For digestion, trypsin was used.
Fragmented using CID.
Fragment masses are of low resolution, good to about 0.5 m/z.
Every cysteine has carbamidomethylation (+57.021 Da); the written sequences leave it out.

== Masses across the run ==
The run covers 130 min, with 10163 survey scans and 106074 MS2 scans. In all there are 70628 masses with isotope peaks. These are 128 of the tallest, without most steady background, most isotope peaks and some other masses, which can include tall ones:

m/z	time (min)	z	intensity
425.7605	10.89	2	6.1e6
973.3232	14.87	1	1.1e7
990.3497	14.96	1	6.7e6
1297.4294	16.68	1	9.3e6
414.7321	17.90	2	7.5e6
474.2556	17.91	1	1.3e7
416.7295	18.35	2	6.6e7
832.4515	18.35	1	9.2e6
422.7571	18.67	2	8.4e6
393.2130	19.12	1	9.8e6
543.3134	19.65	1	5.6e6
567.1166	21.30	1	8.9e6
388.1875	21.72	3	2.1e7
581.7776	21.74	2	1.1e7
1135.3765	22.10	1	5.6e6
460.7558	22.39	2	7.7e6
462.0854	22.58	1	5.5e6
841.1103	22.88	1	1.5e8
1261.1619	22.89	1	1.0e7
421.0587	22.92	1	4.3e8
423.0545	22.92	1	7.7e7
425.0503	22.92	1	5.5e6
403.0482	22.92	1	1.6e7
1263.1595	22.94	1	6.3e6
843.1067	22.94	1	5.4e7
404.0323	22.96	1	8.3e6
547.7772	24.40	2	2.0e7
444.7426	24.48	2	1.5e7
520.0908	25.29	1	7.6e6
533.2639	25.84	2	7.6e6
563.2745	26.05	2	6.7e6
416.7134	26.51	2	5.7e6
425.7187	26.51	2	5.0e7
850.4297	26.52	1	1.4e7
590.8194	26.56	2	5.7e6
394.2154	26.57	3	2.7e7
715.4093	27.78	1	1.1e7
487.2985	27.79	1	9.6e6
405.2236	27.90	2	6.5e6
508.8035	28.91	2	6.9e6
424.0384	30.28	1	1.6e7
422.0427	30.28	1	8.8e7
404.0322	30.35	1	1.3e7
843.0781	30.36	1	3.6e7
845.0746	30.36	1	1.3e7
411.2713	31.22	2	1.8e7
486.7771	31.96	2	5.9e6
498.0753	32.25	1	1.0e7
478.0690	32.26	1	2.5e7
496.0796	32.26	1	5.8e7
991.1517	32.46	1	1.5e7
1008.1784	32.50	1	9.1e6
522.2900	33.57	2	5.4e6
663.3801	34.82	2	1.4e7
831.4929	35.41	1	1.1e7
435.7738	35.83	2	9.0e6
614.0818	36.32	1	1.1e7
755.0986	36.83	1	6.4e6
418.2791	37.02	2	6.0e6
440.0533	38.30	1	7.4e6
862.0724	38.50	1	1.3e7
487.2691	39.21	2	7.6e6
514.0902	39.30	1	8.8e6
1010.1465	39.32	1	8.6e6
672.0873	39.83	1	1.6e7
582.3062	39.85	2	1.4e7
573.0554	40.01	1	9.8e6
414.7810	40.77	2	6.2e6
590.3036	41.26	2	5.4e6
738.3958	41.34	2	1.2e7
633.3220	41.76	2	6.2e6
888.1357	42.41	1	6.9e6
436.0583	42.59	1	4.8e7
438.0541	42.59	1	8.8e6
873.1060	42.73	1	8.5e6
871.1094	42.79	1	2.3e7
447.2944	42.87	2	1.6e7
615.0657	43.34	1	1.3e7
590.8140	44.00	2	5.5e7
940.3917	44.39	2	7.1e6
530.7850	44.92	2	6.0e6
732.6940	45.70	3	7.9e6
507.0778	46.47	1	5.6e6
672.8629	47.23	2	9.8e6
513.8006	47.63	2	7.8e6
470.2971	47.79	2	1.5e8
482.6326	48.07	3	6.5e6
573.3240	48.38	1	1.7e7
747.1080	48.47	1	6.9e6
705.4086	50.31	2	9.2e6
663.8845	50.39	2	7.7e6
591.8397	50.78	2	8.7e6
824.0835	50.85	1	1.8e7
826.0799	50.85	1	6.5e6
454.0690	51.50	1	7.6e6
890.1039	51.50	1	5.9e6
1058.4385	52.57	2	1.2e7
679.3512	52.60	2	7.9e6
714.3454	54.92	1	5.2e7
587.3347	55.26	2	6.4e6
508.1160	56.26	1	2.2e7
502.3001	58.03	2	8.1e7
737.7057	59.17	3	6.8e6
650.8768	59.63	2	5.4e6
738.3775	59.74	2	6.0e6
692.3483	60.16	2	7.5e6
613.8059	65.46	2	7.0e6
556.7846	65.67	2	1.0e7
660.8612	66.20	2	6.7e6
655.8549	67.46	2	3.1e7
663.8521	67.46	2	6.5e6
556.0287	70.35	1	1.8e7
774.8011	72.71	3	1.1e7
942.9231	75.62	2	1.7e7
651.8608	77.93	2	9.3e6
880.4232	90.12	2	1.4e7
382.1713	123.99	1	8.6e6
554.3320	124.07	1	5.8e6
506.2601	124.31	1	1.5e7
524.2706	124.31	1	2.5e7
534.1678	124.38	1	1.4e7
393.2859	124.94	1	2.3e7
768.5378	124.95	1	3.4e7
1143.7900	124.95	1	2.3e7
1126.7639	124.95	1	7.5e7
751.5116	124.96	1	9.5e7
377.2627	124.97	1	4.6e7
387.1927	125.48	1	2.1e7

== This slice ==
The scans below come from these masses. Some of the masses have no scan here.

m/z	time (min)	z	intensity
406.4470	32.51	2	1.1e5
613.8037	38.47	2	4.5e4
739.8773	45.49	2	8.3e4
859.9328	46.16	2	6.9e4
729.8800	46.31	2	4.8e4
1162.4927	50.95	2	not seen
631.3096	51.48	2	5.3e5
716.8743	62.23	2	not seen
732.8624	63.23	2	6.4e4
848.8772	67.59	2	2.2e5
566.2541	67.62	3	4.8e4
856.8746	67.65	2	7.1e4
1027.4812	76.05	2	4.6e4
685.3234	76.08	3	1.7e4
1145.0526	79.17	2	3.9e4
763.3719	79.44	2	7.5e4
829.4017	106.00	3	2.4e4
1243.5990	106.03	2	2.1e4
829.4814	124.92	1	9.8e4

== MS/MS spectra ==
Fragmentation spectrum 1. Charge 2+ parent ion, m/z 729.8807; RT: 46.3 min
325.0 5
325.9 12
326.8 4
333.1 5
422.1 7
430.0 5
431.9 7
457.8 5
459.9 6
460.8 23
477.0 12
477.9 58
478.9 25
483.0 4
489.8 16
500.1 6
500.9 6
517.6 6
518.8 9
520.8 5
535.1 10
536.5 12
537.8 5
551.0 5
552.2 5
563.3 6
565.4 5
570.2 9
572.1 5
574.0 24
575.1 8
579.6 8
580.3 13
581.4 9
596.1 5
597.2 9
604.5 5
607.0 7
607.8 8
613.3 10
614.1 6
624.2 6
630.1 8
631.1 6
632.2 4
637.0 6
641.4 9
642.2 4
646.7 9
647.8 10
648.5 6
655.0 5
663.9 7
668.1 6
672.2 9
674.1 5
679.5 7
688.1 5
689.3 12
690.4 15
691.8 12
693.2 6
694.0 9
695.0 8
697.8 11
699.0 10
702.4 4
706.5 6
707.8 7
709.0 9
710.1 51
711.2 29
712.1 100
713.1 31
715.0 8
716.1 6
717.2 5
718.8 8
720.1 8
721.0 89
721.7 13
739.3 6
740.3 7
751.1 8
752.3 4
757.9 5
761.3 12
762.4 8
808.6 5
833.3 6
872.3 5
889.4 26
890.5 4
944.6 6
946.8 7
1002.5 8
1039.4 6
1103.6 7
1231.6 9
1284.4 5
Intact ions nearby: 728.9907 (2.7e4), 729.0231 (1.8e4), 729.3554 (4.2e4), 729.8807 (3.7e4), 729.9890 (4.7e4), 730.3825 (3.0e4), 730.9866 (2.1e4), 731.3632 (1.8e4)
Best candidate: QVQTLQADLESAR (prob. 99%)
Fragment ions:
  333.1 y3
  570.2 b5
  690.4 y6
  721.0 parent-H2O 2+
  761.3 y7
  889.4 y8
  890.5 y8 isotope
  1002.5 y9
  1103.6 y10
  1231.6 y11

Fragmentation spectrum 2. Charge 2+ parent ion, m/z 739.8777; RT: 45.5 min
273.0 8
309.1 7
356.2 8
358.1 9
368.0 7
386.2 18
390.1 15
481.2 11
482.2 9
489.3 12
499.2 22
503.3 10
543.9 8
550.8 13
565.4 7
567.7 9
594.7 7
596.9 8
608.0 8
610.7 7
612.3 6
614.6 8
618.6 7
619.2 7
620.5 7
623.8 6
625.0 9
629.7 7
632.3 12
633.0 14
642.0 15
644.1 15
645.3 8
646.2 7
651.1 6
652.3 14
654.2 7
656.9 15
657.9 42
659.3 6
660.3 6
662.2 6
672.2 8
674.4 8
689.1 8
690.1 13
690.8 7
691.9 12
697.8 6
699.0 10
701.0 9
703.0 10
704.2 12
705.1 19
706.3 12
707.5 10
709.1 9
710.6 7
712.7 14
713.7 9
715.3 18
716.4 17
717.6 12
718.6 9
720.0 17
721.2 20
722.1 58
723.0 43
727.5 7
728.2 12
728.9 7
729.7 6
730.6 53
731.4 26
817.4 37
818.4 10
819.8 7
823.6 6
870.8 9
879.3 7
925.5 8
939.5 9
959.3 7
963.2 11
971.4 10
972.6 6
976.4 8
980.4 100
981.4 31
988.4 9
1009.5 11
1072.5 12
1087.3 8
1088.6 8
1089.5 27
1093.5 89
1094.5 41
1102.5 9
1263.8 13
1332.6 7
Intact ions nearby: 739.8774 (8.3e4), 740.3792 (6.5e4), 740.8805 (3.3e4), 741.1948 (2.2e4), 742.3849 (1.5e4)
Best candidate: NTGIIYANELNEK (prob. 99%)
Fragment ions:
  273.0 b3
  358.1 a4
  386.2 b4
  390.1 y3
  481.2 b5-H2O
  499.2 b5
  503.3 y4
  632.3 y5
  662.2 b6
  715.3 b7-H2O
  730.6 parent-H2O 2+
  817.4 y7
  818.4 y7 isotope
  976.4 b9
  980.4 y8
  981.4 y8 isotope
  1072.5 b10-NH3
  1089.5 b10
  1093.5 y9
  1094.5 y9 isotope
  1263.8 y11
  1332.6 b12

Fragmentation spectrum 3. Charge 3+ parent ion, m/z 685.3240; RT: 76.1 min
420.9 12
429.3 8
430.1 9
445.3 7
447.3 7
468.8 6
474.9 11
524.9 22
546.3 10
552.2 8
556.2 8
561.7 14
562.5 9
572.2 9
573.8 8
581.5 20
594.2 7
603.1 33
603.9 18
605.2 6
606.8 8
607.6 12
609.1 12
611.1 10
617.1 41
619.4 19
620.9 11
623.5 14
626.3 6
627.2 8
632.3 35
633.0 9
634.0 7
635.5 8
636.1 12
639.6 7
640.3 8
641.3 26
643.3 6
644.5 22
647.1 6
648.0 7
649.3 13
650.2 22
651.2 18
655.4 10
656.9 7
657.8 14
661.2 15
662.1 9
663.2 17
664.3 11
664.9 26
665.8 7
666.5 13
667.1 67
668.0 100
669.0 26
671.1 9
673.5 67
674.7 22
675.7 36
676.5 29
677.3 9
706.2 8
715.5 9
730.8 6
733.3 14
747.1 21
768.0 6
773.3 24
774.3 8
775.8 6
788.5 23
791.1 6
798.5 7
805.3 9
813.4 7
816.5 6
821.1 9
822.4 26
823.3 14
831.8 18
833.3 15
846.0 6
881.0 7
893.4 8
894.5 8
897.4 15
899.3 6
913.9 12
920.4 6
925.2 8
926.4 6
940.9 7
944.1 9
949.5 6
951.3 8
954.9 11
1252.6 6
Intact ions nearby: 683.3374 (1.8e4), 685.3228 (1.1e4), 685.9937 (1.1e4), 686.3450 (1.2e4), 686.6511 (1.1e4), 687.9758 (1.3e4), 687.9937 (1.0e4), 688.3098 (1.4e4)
Best candidate: TTYCYDFPLAFETAVQK (prob. 90%)
Fragment ions:
  445.3 y4
  447.3 y8 2+
  524.9 b8 2+
  546.3 y5
  581.5 b9 2+
  617.1 b10 2+
  675.7 y6
  805.3 b13 2+ or y7-NH3
  822.4 y7
  823.3 y7 isotope
  893.4 y8
  951.3 b7

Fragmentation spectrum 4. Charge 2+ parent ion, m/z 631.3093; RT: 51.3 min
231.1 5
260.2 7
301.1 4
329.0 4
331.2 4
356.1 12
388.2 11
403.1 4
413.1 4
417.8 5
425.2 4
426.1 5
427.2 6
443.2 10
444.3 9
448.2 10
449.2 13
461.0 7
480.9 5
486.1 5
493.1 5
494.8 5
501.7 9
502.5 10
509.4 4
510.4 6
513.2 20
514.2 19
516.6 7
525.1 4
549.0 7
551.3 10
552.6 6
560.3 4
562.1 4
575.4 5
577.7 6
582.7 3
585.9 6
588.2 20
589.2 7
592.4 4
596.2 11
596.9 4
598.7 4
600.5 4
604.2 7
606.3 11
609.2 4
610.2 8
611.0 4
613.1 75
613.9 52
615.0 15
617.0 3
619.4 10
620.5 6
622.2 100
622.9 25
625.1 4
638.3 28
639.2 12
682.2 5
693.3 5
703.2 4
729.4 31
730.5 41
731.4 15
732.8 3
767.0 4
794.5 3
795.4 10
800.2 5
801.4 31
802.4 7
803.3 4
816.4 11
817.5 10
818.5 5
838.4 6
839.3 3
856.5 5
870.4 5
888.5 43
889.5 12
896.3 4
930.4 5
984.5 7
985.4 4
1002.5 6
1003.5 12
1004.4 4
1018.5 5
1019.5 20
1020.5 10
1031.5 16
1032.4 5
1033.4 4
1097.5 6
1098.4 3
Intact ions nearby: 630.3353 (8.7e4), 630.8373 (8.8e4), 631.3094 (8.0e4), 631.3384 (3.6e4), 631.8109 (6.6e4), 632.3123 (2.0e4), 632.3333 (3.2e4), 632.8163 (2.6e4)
Best candidate: ELMSYSYGALK (prob. 99%)
Fragment ions:
  260.2 y2
  331.2 y3
  356.1 b3-H2O
  388.2 y4
  443.2 b4-H2O
  551.3 y5
  606.3 b5-H2O
  622.2 parent-H2O 2+
  638.3 y6
  639.2 y6 isotope
  693.3 b6-H2O
  801.4 y7
  802.4 y7 isotope
  888.5 y8
  889.5 y8 isotope
  984.5 b9-H2O
  985.4 b9-H2O isotope
  1019.5 y9
  1020.5 y9 isotope
  1097.5 b10-H2O
  1098.4 b10-H2O isotope

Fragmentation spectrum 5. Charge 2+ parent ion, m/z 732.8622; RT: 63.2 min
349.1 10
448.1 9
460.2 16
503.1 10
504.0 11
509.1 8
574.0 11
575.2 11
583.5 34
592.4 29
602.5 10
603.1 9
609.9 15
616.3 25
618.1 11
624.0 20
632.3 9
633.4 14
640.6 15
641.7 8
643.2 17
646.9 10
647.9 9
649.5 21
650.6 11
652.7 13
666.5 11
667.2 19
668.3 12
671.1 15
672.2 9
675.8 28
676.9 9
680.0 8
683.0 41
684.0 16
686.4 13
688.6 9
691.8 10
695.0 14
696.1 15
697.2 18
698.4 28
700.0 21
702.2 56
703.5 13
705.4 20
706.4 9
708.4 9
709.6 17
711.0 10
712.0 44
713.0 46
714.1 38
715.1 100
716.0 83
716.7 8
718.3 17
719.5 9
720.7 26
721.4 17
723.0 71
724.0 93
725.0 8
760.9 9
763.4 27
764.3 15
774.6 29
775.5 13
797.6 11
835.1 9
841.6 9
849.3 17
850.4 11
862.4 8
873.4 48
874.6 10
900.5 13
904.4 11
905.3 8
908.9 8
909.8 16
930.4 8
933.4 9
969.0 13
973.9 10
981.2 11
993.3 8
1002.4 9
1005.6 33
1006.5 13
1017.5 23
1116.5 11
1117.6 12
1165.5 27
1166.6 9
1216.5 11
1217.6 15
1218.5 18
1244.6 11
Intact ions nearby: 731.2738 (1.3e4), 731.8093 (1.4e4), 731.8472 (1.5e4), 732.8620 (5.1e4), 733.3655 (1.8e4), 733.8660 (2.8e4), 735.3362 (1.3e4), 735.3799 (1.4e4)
Best candidate: YVLSEPTNLVQDS (prob. 90%)
Fragment ions:
  349.1 y3
  448.1 y4
  592.4 b5
  724.0 parent-H2O 2+
  873.4 y8
  904.4 b8
  1002.4 y9
  1017.5 b9
  1116.5 b10
  1244.6 b11

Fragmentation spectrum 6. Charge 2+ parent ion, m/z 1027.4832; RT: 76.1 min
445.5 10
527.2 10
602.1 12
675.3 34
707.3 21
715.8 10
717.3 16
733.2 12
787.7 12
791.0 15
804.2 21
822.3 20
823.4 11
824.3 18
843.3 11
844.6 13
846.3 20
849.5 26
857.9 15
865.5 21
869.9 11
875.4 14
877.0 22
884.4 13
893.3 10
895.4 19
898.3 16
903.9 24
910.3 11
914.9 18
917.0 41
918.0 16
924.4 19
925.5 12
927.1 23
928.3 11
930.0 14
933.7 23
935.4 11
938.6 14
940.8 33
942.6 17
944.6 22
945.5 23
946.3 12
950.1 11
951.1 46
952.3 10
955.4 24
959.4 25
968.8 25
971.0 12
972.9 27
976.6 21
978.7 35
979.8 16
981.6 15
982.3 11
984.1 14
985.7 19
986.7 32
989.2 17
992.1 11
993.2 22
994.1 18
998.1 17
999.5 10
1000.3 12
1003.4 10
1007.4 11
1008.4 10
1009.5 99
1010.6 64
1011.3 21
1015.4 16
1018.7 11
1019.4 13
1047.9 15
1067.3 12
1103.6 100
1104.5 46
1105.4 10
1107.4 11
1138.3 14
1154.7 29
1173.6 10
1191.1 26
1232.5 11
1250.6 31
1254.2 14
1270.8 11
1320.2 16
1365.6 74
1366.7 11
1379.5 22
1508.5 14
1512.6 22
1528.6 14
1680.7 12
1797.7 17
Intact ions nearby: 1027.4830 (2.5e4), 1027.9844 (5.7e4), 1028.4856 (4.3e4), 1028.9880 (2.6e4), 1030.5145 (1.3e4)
Same neutral mass as scan 3, in a different charge state and at about the same time. The peaks in common include scan 3's b7, y6, y7 and y8.
Best candidate: TTYCYDFPLAFETAVQK (prob. 99%)
Fragment ions:
  675.3 y6
  804.2 b6
  822.3 y7
  823.4 y7 isotope
  875.4 y8-H2O
  893.3 y8
  951.1 b7
  952.3 b7 isotope
  1018.7 parent-H2O 2+
  1103.6 y10
  1104.5 y10 isotope
  1232.5 b10
  1250.6 y11
  1365.6 y12
  1366.7 y12 isotope
  1379.5 b11
  1528.6 y13
  1680.7 b14

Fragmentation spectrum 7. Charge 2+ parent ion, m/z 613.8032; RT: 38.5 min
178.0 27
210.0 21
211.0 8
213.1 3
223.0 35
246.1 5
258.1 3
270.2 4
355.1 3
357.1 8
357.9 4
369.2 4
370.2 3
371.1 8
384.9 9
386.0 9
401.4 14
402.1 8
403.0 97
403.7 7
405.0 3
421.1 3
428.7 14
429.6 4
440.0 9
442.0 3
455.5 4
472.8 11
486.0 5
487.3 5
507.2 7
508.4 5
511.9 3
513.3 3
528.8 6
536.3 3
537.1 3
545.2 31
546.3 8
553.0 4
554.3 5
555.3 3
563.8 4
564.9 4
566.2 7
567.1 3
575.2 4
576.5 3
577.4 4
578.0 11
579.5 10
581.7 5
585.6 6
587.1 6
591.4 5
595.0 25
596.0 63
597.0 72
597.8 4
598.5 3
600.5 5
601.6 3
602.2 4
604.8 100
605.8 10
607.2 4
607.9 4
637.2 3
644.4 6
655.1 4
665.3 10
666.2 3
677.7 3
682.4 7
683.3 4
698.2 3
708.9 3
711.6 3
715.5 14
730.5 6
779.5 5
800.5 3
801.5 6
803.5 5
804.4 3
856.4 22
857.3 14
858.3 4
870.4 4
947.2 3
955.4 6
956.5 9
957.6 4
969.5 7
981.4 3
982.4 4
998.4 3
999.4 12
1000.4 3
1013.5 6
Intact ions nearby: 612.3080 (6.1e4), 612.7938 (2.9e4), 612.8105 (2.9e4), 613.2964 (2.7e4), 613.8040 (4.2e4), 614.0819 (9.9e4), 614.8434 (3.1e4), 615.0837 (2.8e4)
Best candidate: QELPDVPSDAR (prob. 45%)
Fragment ions:
  246.1 y2
  258.1 b2
  428.7 y8 2+
  545.2 y5
  546.3 y5 isotope
  566.2 b5-NH3
  567.1 b5-NH3 isotope
  604.8 parent-H2O 2+
  644.4 y6
  665.3 b6-NH3
  666.2 b6-NH3 isotope
  682.4 b6
  779.5 b7
  856.4 y8
  857.3 y8 isotope
  969.5 y9
  981.4 b9

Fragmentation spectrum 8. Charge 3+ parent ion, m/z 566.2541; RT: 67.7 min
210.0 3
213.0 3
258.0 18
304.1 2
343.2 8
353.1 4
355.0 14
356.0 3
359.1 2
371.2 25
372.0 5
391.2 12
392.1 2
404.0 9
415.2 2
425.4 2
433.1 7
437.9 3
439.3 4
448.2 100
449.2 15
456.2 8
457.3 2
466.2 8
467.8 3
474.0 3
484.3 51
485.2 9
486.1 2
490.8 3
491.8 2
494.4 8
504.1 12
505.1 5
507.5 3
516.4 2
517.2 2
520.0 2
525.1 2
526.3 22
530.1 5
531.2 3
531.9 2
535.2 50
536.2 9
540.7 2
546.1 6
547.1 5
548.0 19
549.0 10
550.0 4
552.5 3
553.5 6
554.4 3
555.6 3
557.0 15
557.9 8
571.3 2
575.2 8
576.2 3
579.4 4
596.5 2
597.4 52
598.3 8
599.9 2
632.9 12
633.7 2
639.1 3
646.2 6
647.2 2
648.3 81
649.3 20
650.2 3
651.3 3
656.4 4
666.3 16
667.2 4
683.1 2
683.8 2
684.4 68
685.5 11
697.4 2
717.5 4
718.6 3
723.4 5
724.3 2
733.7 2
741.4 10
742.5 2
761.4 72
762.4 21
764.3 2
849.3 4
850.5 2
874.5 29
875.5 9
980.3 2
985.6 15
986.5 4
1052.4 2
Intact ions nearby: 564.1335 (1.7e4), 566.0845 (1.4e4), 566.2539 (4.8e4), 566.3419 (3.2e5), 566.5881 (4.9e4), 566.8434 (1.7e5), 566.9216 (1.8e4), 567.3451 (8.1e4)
Best candidate: TENFDELMAAAAEER (prob. 90%)
Fragment ions:
  415.2 y3-H2O
  433.1 y3
  504.1 y4
  505.1 y4 isotope
  526.3 b9 2+
  575.2 y5
  576.2 y5 isotope
  597.4 b11 2+
  632.9 b12 2+
  646.2 y6
  647.2 y6 isotope
  717.5 y7
  849.3 b7
  980.3 b8

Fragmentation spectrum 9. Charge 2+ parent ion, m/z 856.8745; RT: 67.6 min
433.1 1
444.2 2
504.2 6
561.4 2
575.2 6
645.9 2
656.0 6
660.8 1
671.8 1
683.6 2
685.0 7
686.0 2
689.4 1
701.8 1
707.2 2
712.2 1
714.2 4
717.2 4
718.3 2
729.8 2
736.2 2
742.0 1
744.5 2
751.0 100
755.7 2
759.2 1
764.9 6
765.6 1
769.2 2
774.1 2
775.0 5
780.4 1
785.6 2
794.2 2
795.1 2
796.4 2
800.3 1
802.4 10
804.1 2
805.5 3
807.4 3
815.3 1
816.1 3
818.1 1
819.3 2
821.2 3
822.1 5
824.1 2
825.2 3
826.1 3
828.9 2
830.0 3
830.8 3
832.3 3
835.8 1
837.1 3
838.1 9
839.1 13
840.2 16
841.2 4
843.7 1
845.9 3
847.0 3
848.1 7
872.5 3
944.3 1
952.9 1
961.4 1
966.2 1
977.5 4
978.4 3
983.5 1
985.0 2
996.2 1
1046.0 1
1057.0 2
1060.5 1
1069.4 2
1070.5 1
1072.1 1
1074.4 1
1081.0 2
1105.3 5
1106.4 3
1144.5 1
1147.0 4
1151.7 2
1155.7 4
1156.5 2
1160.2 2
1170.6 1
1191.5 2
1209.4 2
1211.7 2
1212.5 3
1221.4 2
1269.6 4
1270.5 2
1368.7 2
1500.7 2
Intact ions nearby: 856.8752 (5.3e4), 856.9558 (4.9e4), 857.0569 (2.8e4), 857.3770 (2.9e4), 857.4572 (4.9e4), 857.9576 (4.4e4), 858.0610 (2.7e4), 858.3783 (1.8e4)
Against scan 8, the neutral mass is about 15.99 Da heavier. The peaks in common include that scan's y4, y5 and y7.
Best candidate: TENFDELM[Oxidation]AAAAEER (prob. 90%)
Fragment ions:
  504.2 y4
  575.2 y5
  717.2 y7
  718.3 y7 isotope
  736.2 b6
  832.3 b7-NH3
  977.5 y9
  1191.5 b11-H2O
  1209.4 b11
  1368.7 y12

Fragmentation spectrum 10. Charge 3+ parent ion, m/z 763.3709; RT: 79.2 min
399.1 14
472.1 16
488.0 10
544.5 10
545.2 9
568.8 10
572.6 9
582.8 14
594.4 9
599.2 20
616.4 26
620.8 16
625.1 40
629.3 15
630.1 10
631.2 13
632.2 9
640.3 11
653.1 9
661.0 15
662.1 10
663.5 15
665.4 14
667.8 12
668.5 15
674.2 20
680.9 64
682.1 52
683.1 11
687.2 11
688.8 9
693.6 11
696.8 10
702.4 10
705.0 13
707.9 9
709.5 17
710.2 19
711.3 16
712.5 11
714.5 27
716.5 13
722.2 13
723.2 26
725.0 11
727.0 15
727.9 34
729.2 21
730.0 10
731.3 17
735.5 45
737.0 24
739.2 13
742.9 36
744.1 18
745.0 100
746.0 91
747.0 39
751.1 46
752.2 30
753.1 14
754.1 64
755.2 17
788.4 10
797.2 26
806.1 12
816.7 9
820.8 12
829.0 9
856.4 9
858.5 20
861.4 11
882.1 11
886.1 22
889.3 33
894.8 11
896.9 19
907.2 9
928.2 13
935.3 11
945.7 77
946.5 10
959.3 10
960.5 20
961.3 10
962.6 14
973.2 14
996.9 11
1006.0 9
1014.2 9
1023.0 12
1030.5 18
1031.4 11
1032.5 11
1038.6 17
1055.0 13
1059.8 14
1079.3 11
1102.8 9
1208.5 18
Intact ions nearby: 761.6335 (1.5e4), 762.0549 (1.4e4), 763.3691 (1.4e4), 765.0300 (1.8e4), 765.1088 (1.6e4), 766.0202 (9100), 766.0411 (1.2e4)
Best candidate: GLDIPDVDYIVQYDPPDEPK (prob. 45%)
Fragment ions:
  399.1 b4
  488.0 y4
  594.4 y10 2+
  710.2 b7
  797.2 y7
  896.9 y15 2+
  945.7 y16 2+
  1023.0 b18 2+

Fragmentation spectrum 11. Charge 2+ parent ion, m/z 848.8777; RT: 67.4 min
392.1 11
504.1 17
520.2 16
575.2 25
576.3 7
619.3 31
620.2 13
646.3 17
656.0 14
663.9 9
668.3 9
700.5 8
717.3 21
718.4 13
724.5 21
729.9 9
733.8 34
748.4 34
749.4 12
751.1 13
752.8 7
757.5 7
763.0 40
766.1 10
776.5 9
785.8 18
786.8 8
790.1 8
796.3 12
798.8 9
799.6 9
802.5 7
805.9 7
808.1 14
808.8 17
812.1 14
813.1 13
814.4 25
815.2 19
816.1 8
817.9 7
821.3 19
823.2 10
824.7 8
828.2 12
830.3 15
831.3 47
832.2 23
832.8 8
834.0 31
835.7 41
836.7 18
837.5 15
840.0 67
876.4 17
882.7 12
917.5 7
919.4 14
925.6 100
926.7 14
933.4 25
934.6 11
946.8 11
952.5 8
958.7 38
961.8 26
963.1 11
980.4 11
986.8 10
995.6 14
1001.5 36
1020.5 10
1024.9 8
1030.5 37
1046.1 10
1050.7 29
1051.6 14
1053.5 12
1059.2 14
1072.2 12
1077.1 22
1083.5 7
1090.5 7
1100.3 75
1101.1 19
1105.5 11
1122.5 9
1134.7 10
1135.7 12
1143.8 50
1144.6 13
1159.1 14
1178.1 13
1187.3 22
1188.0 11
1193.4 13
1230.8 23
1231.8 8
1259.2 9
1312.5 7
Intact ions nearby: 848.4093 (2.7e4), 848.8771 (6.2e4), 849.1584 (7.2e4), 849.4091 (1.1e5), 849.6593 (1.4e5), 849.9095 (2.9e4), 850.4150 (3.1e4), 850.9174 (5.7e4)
The same neutral mass as scan 8, at another charge and at about the same time. The peaks in common include scan 8's b8, y4, y5, y6 and y7.
Best candidate: TENFDELMAAAAEER (prob. 99%)
Fragment ions:
  504.1 y4
  575.2 y5
  576.3 y5 isotope
  646.3 y6
  717.3 y7
  733.8 y13 2+
  831.3 b7-H2O or y8-NH3
  840.0 parent-H2O 2+
  980.4 b8
  1090.5 y10
  1105.5 b10-NH3
  1122.5 b10
  1193.4 b11

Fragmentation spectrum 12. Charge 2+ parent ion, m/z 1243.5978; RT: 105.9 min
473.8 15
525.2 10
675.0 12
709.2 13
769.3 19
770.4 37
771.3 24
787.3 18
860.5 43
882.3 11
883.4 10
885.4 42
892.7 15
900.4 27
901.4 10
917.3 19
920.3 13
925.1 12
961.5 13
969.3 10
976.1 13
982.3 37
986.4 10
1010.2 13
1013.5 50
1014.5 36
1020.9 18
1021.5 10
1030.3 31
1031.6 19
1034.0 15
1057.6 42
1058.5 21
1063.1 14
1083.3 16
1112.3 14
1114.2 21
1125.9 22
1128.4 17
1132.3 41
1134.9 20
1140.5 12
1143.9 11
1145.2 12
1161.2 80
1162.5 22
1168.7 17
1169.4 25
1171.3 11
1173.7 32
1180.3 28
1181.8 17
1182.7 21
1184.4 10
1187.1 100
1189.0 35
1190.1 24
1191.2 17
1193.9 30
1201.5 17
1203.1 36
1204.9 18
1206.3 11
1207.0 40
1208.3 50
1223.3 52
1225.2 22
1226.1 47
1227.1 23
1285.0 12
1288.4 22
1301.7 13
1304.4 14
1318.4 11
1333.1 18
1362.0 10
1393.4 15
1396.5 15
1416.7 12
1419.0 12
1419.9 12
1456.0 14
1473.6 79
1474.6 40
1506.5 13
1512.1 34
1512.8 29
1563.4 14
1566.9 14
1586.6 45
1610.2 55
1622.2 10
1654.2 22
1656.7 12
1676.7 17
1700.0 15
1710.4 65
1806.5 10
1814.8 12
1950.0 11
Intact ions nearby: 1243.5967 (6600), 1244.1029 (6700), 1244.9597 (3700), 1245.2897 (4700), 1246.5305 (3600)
Best candidate: [Acetyl]-ATVNPFDLLGDDEGDDPTQLLAK (prob. 99%)
Fragment ions:
  525.2 b5
  769.3 b7-H2O
  770.4 y7
  771.3 y7 isotope
  787.3 b7
  882.3 b8-H2O
  885.4 y8
  900.4 b8
  901.4 b8 isotope
  1013.5 b9
  1014.5 b9 isotope
  1030.3 y19 2+
  1057.6 y10
  1058.5 y10 isotope
  1187.1 y22 2+
  1301.7 y12
  1416.7 y13
  1473.6 y14
  1474.6 y14 isotope
  1586.6 y15
  1814.8 y17

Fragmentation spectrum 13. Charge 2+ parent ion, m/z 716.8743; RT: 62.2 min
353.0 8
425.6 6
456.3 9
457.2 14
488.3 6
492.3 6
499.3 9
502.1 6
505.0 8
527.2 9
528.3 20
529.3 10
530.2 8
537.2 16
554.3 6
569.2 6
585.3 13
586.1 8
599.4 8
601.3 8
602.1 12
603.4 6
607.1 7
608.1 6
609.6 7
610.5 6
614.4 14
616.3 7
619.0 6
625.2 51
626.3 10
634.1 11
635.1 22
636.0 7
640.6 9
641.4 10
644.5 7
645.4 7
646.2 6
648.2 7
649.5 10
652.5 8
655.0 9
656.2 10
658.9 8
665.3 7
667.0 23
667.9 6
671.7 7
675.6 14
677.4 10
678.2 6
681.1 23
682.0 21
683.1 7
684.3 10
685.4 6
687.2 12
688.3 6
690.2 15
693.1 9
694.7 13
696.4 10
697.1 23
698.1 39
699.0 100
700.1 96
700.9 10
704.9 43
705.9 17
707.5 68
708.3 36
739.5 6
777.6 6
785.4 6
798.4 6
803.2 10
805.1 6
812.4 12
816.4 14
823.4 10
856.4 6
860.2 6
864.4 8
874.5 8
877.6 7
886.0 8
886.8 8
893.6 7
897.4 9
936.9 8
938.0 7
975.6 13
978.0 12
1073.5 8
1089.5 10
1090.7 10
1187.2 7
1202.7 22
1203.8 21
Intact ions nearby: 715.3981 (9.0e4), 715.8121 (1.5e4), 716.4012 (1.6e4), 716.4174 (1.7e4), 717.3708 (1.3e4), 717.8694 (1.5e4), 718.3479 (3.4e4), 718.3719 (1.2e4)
Best candidate: DAGVLISYDPNLR (prob. 40%)
Fragment ions:
  456.3 b5
  499.3 y4
  569.2 b6
  614.4 y5
  656.2 b7
  707.5 parent-H2O 2+
  864.4 y7
  1073.5 y9-NH3

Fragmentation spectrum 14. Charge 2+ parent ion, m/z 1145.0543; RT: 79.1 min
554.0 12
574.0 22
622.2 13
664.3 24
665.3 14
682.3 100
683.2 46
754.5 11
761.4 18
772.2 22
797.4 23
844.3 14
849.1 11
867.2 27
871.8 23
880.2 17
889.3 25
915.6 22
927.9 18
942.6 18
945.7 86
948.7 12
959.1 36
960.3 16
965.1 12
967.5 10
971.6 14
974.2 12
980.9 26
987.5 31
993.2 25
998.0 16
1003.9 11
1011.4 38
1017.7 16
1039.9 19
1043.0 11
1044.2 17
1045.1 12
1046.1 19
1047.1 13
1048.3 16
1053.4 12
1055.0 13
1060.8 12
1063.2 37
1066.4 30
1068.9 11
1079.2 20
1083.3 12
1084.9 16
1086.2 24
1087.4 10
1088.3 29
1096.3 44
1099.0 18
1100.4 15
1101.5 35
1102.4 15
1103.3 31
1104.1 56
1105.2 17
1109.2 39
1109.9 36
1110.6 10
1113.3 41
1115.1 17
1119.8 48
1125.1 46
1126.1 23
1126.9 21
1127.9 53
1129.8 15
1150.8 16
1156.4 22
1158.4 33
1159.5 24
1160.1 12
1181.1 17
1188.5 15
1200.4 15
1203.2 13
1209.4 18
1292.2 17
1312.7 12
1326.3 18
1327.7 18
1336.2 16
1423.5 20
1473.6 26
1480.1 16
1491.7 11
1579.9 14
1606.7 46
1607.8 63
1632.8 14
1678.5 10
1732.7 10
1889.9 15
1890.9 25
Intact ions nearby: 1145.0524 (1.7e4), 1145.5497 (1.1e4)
Best candidate: GLDIPDVDYIVQYDPPDEPK with an M+1 precursor (prob. 60%)
Fragment ions:
  664.3 y6-H2O
  682.3 y6
  683.2 y6 isotope
  797.4 y7
  945.7 y16 2+
  1088.3 y9
  1101.5 b10
  1102.4 b10 isotope
  1200.4 b11
  1491.7 b13
  1606.7 b14
  1889.9 y16

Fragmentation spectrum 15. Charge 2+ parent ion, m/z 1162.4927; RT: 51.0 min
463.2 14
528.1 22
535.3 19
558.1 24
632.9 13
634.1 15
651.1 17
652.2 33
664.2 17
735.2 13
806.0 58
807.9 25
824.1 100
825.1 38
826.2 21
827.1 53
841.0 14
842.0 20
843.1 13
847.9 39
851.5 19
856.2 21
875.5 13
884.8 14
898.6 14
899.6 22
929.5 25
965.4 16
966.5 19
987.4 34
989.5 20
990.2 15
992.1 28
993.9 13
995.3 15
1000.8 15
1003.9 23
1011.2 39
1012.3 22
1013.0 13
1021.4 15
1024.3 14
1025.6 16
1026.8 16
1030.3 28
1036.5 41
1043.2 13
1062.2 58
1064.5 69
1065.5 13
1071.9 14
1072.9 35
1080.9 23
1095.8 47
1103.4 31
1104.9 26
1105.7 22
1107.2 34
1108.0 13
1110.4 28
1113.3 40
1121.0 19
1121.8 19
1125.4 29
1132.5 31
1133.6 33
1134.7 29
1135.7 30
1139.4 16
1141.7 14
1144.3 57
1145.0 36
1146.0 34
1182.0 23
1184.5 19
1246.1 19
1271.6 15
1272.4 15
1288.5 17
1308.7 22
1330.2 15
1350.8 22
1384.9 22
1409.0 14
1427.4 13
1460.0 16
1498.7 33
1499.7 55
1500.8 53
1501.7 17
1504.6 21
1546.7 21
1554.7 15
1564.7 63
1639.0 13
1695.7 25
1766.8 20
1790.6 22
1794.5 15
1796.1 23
Best candidate: AEANGDAMDVENAATEAETGTEK (prob. 90%)
Fragment ions:
  535.3 y5
  558.1 b6
  664.2 y6
  735.2 y7
  875.5 b9
  965.4 y9
  1036.5 y10
  1103.4 b11
  1107.2 y11
  1108.0 y11 isotope
  1288.5 b13
  1350.8 y13
  1564.7 y15
  1695.7 y16
  1766.8 y17

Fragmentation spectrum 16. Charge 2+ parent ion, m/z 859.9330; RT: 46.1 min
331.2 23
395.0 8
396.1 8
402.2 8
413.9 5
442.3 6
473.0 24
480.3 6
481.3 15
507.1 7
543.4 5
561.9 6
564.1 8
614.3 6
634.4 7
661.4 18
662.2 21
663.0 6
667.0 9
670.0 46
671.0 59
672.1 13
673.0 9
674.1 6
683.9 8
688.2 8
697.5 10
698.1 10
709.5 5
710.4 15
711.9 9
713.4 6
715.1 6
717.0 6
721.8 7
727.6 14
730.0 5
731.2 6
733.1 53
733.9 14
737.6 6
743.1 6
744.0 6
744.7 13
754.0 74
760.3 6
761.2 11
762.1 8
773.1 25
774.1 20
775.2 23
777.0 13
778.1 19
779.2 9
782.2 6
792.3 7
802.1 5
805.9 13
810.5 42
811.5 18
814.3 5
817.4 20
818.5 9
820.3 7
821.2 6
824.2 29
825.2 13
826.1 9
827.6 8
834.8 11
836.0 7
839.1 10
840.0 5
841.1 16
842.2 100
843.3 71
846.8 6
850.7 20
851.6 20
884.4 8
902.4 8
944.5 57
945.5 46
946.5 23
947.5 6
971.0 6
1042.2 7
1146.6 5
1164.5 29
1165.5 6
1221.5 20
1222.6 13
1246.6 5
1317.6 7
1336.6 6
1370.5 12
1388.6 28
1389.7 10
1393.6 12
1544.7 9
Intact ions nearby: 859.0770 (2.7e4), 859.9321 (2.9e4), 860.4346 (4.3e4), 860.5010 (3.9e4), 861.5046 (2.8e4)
Best candidate: VLLGDGPSYGTDAAAPSK (prob. 99%)
Fragment ions:
  331.2 y3
  402.2 y4
  480.3 b5-H2O
  634.4 b7-H2O
  697.5 y15 2+
  754.0 y16 2+
  760.3 y8
  810.5 y17 2+
  817.4 y9
  818.5 y9 isotope
  850.7 parent-H2O 2+
  884.4 b9-H2O
  902.4 b9
  1146.6 y12-H2O
  1164.5 y12
  1165.5 y12 isotope
  1221.5 y13
  1222.6 y13 isotope
  1246.6 b13
  1317.6 b14
  1336.6 y14
  1370.5 b15-H2O
  1388.6 b15
  1389.7 b15 isotope
  1393.6 y15

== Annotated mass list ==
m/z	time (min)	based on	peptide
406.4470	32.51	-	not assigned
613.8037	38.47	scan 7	QELPDVPSDAR (only a guess)
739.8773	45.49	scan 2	NTGIIYANELNEK
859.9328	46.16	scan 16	VLLGDGPSYGTDAAAPSK
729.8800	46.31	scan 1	QVQTLQADLESAR
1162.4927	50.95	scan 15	AEANGDAMDVENAATEAETGTEK
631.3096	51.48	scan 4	ELMSYSYGALK
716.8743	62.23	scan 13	DAGVLISYDPNLR (only a guess)
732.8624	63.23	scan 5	YVLSEPTNLVQDS
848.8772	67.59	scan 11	TENFDELMAAAAEER
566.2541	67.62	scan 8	TENFDELMAAAAEER
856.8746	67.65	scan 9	TENFDELM[Oxidation]AAAAEER
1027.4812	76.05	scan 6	TTYCYDFPLAFETAVQK
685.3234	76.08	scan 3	TTYCYDFPLAFETAVQK
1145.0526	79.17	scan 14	GLDIPDVDYIVQYDPPDEPK with an M+1 precursor (uncertain)
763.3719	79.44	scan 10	GLDIPDVDYIVQYDPPDEPK (only a guess)
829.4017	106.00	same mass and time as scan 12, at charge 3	[Acetyl]-ATVNPFDLLGDDEGDDPTQLLAK
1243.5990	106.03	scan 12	[Acetyl]-ATVNPFDLLGDDEGDDPTQLLAK
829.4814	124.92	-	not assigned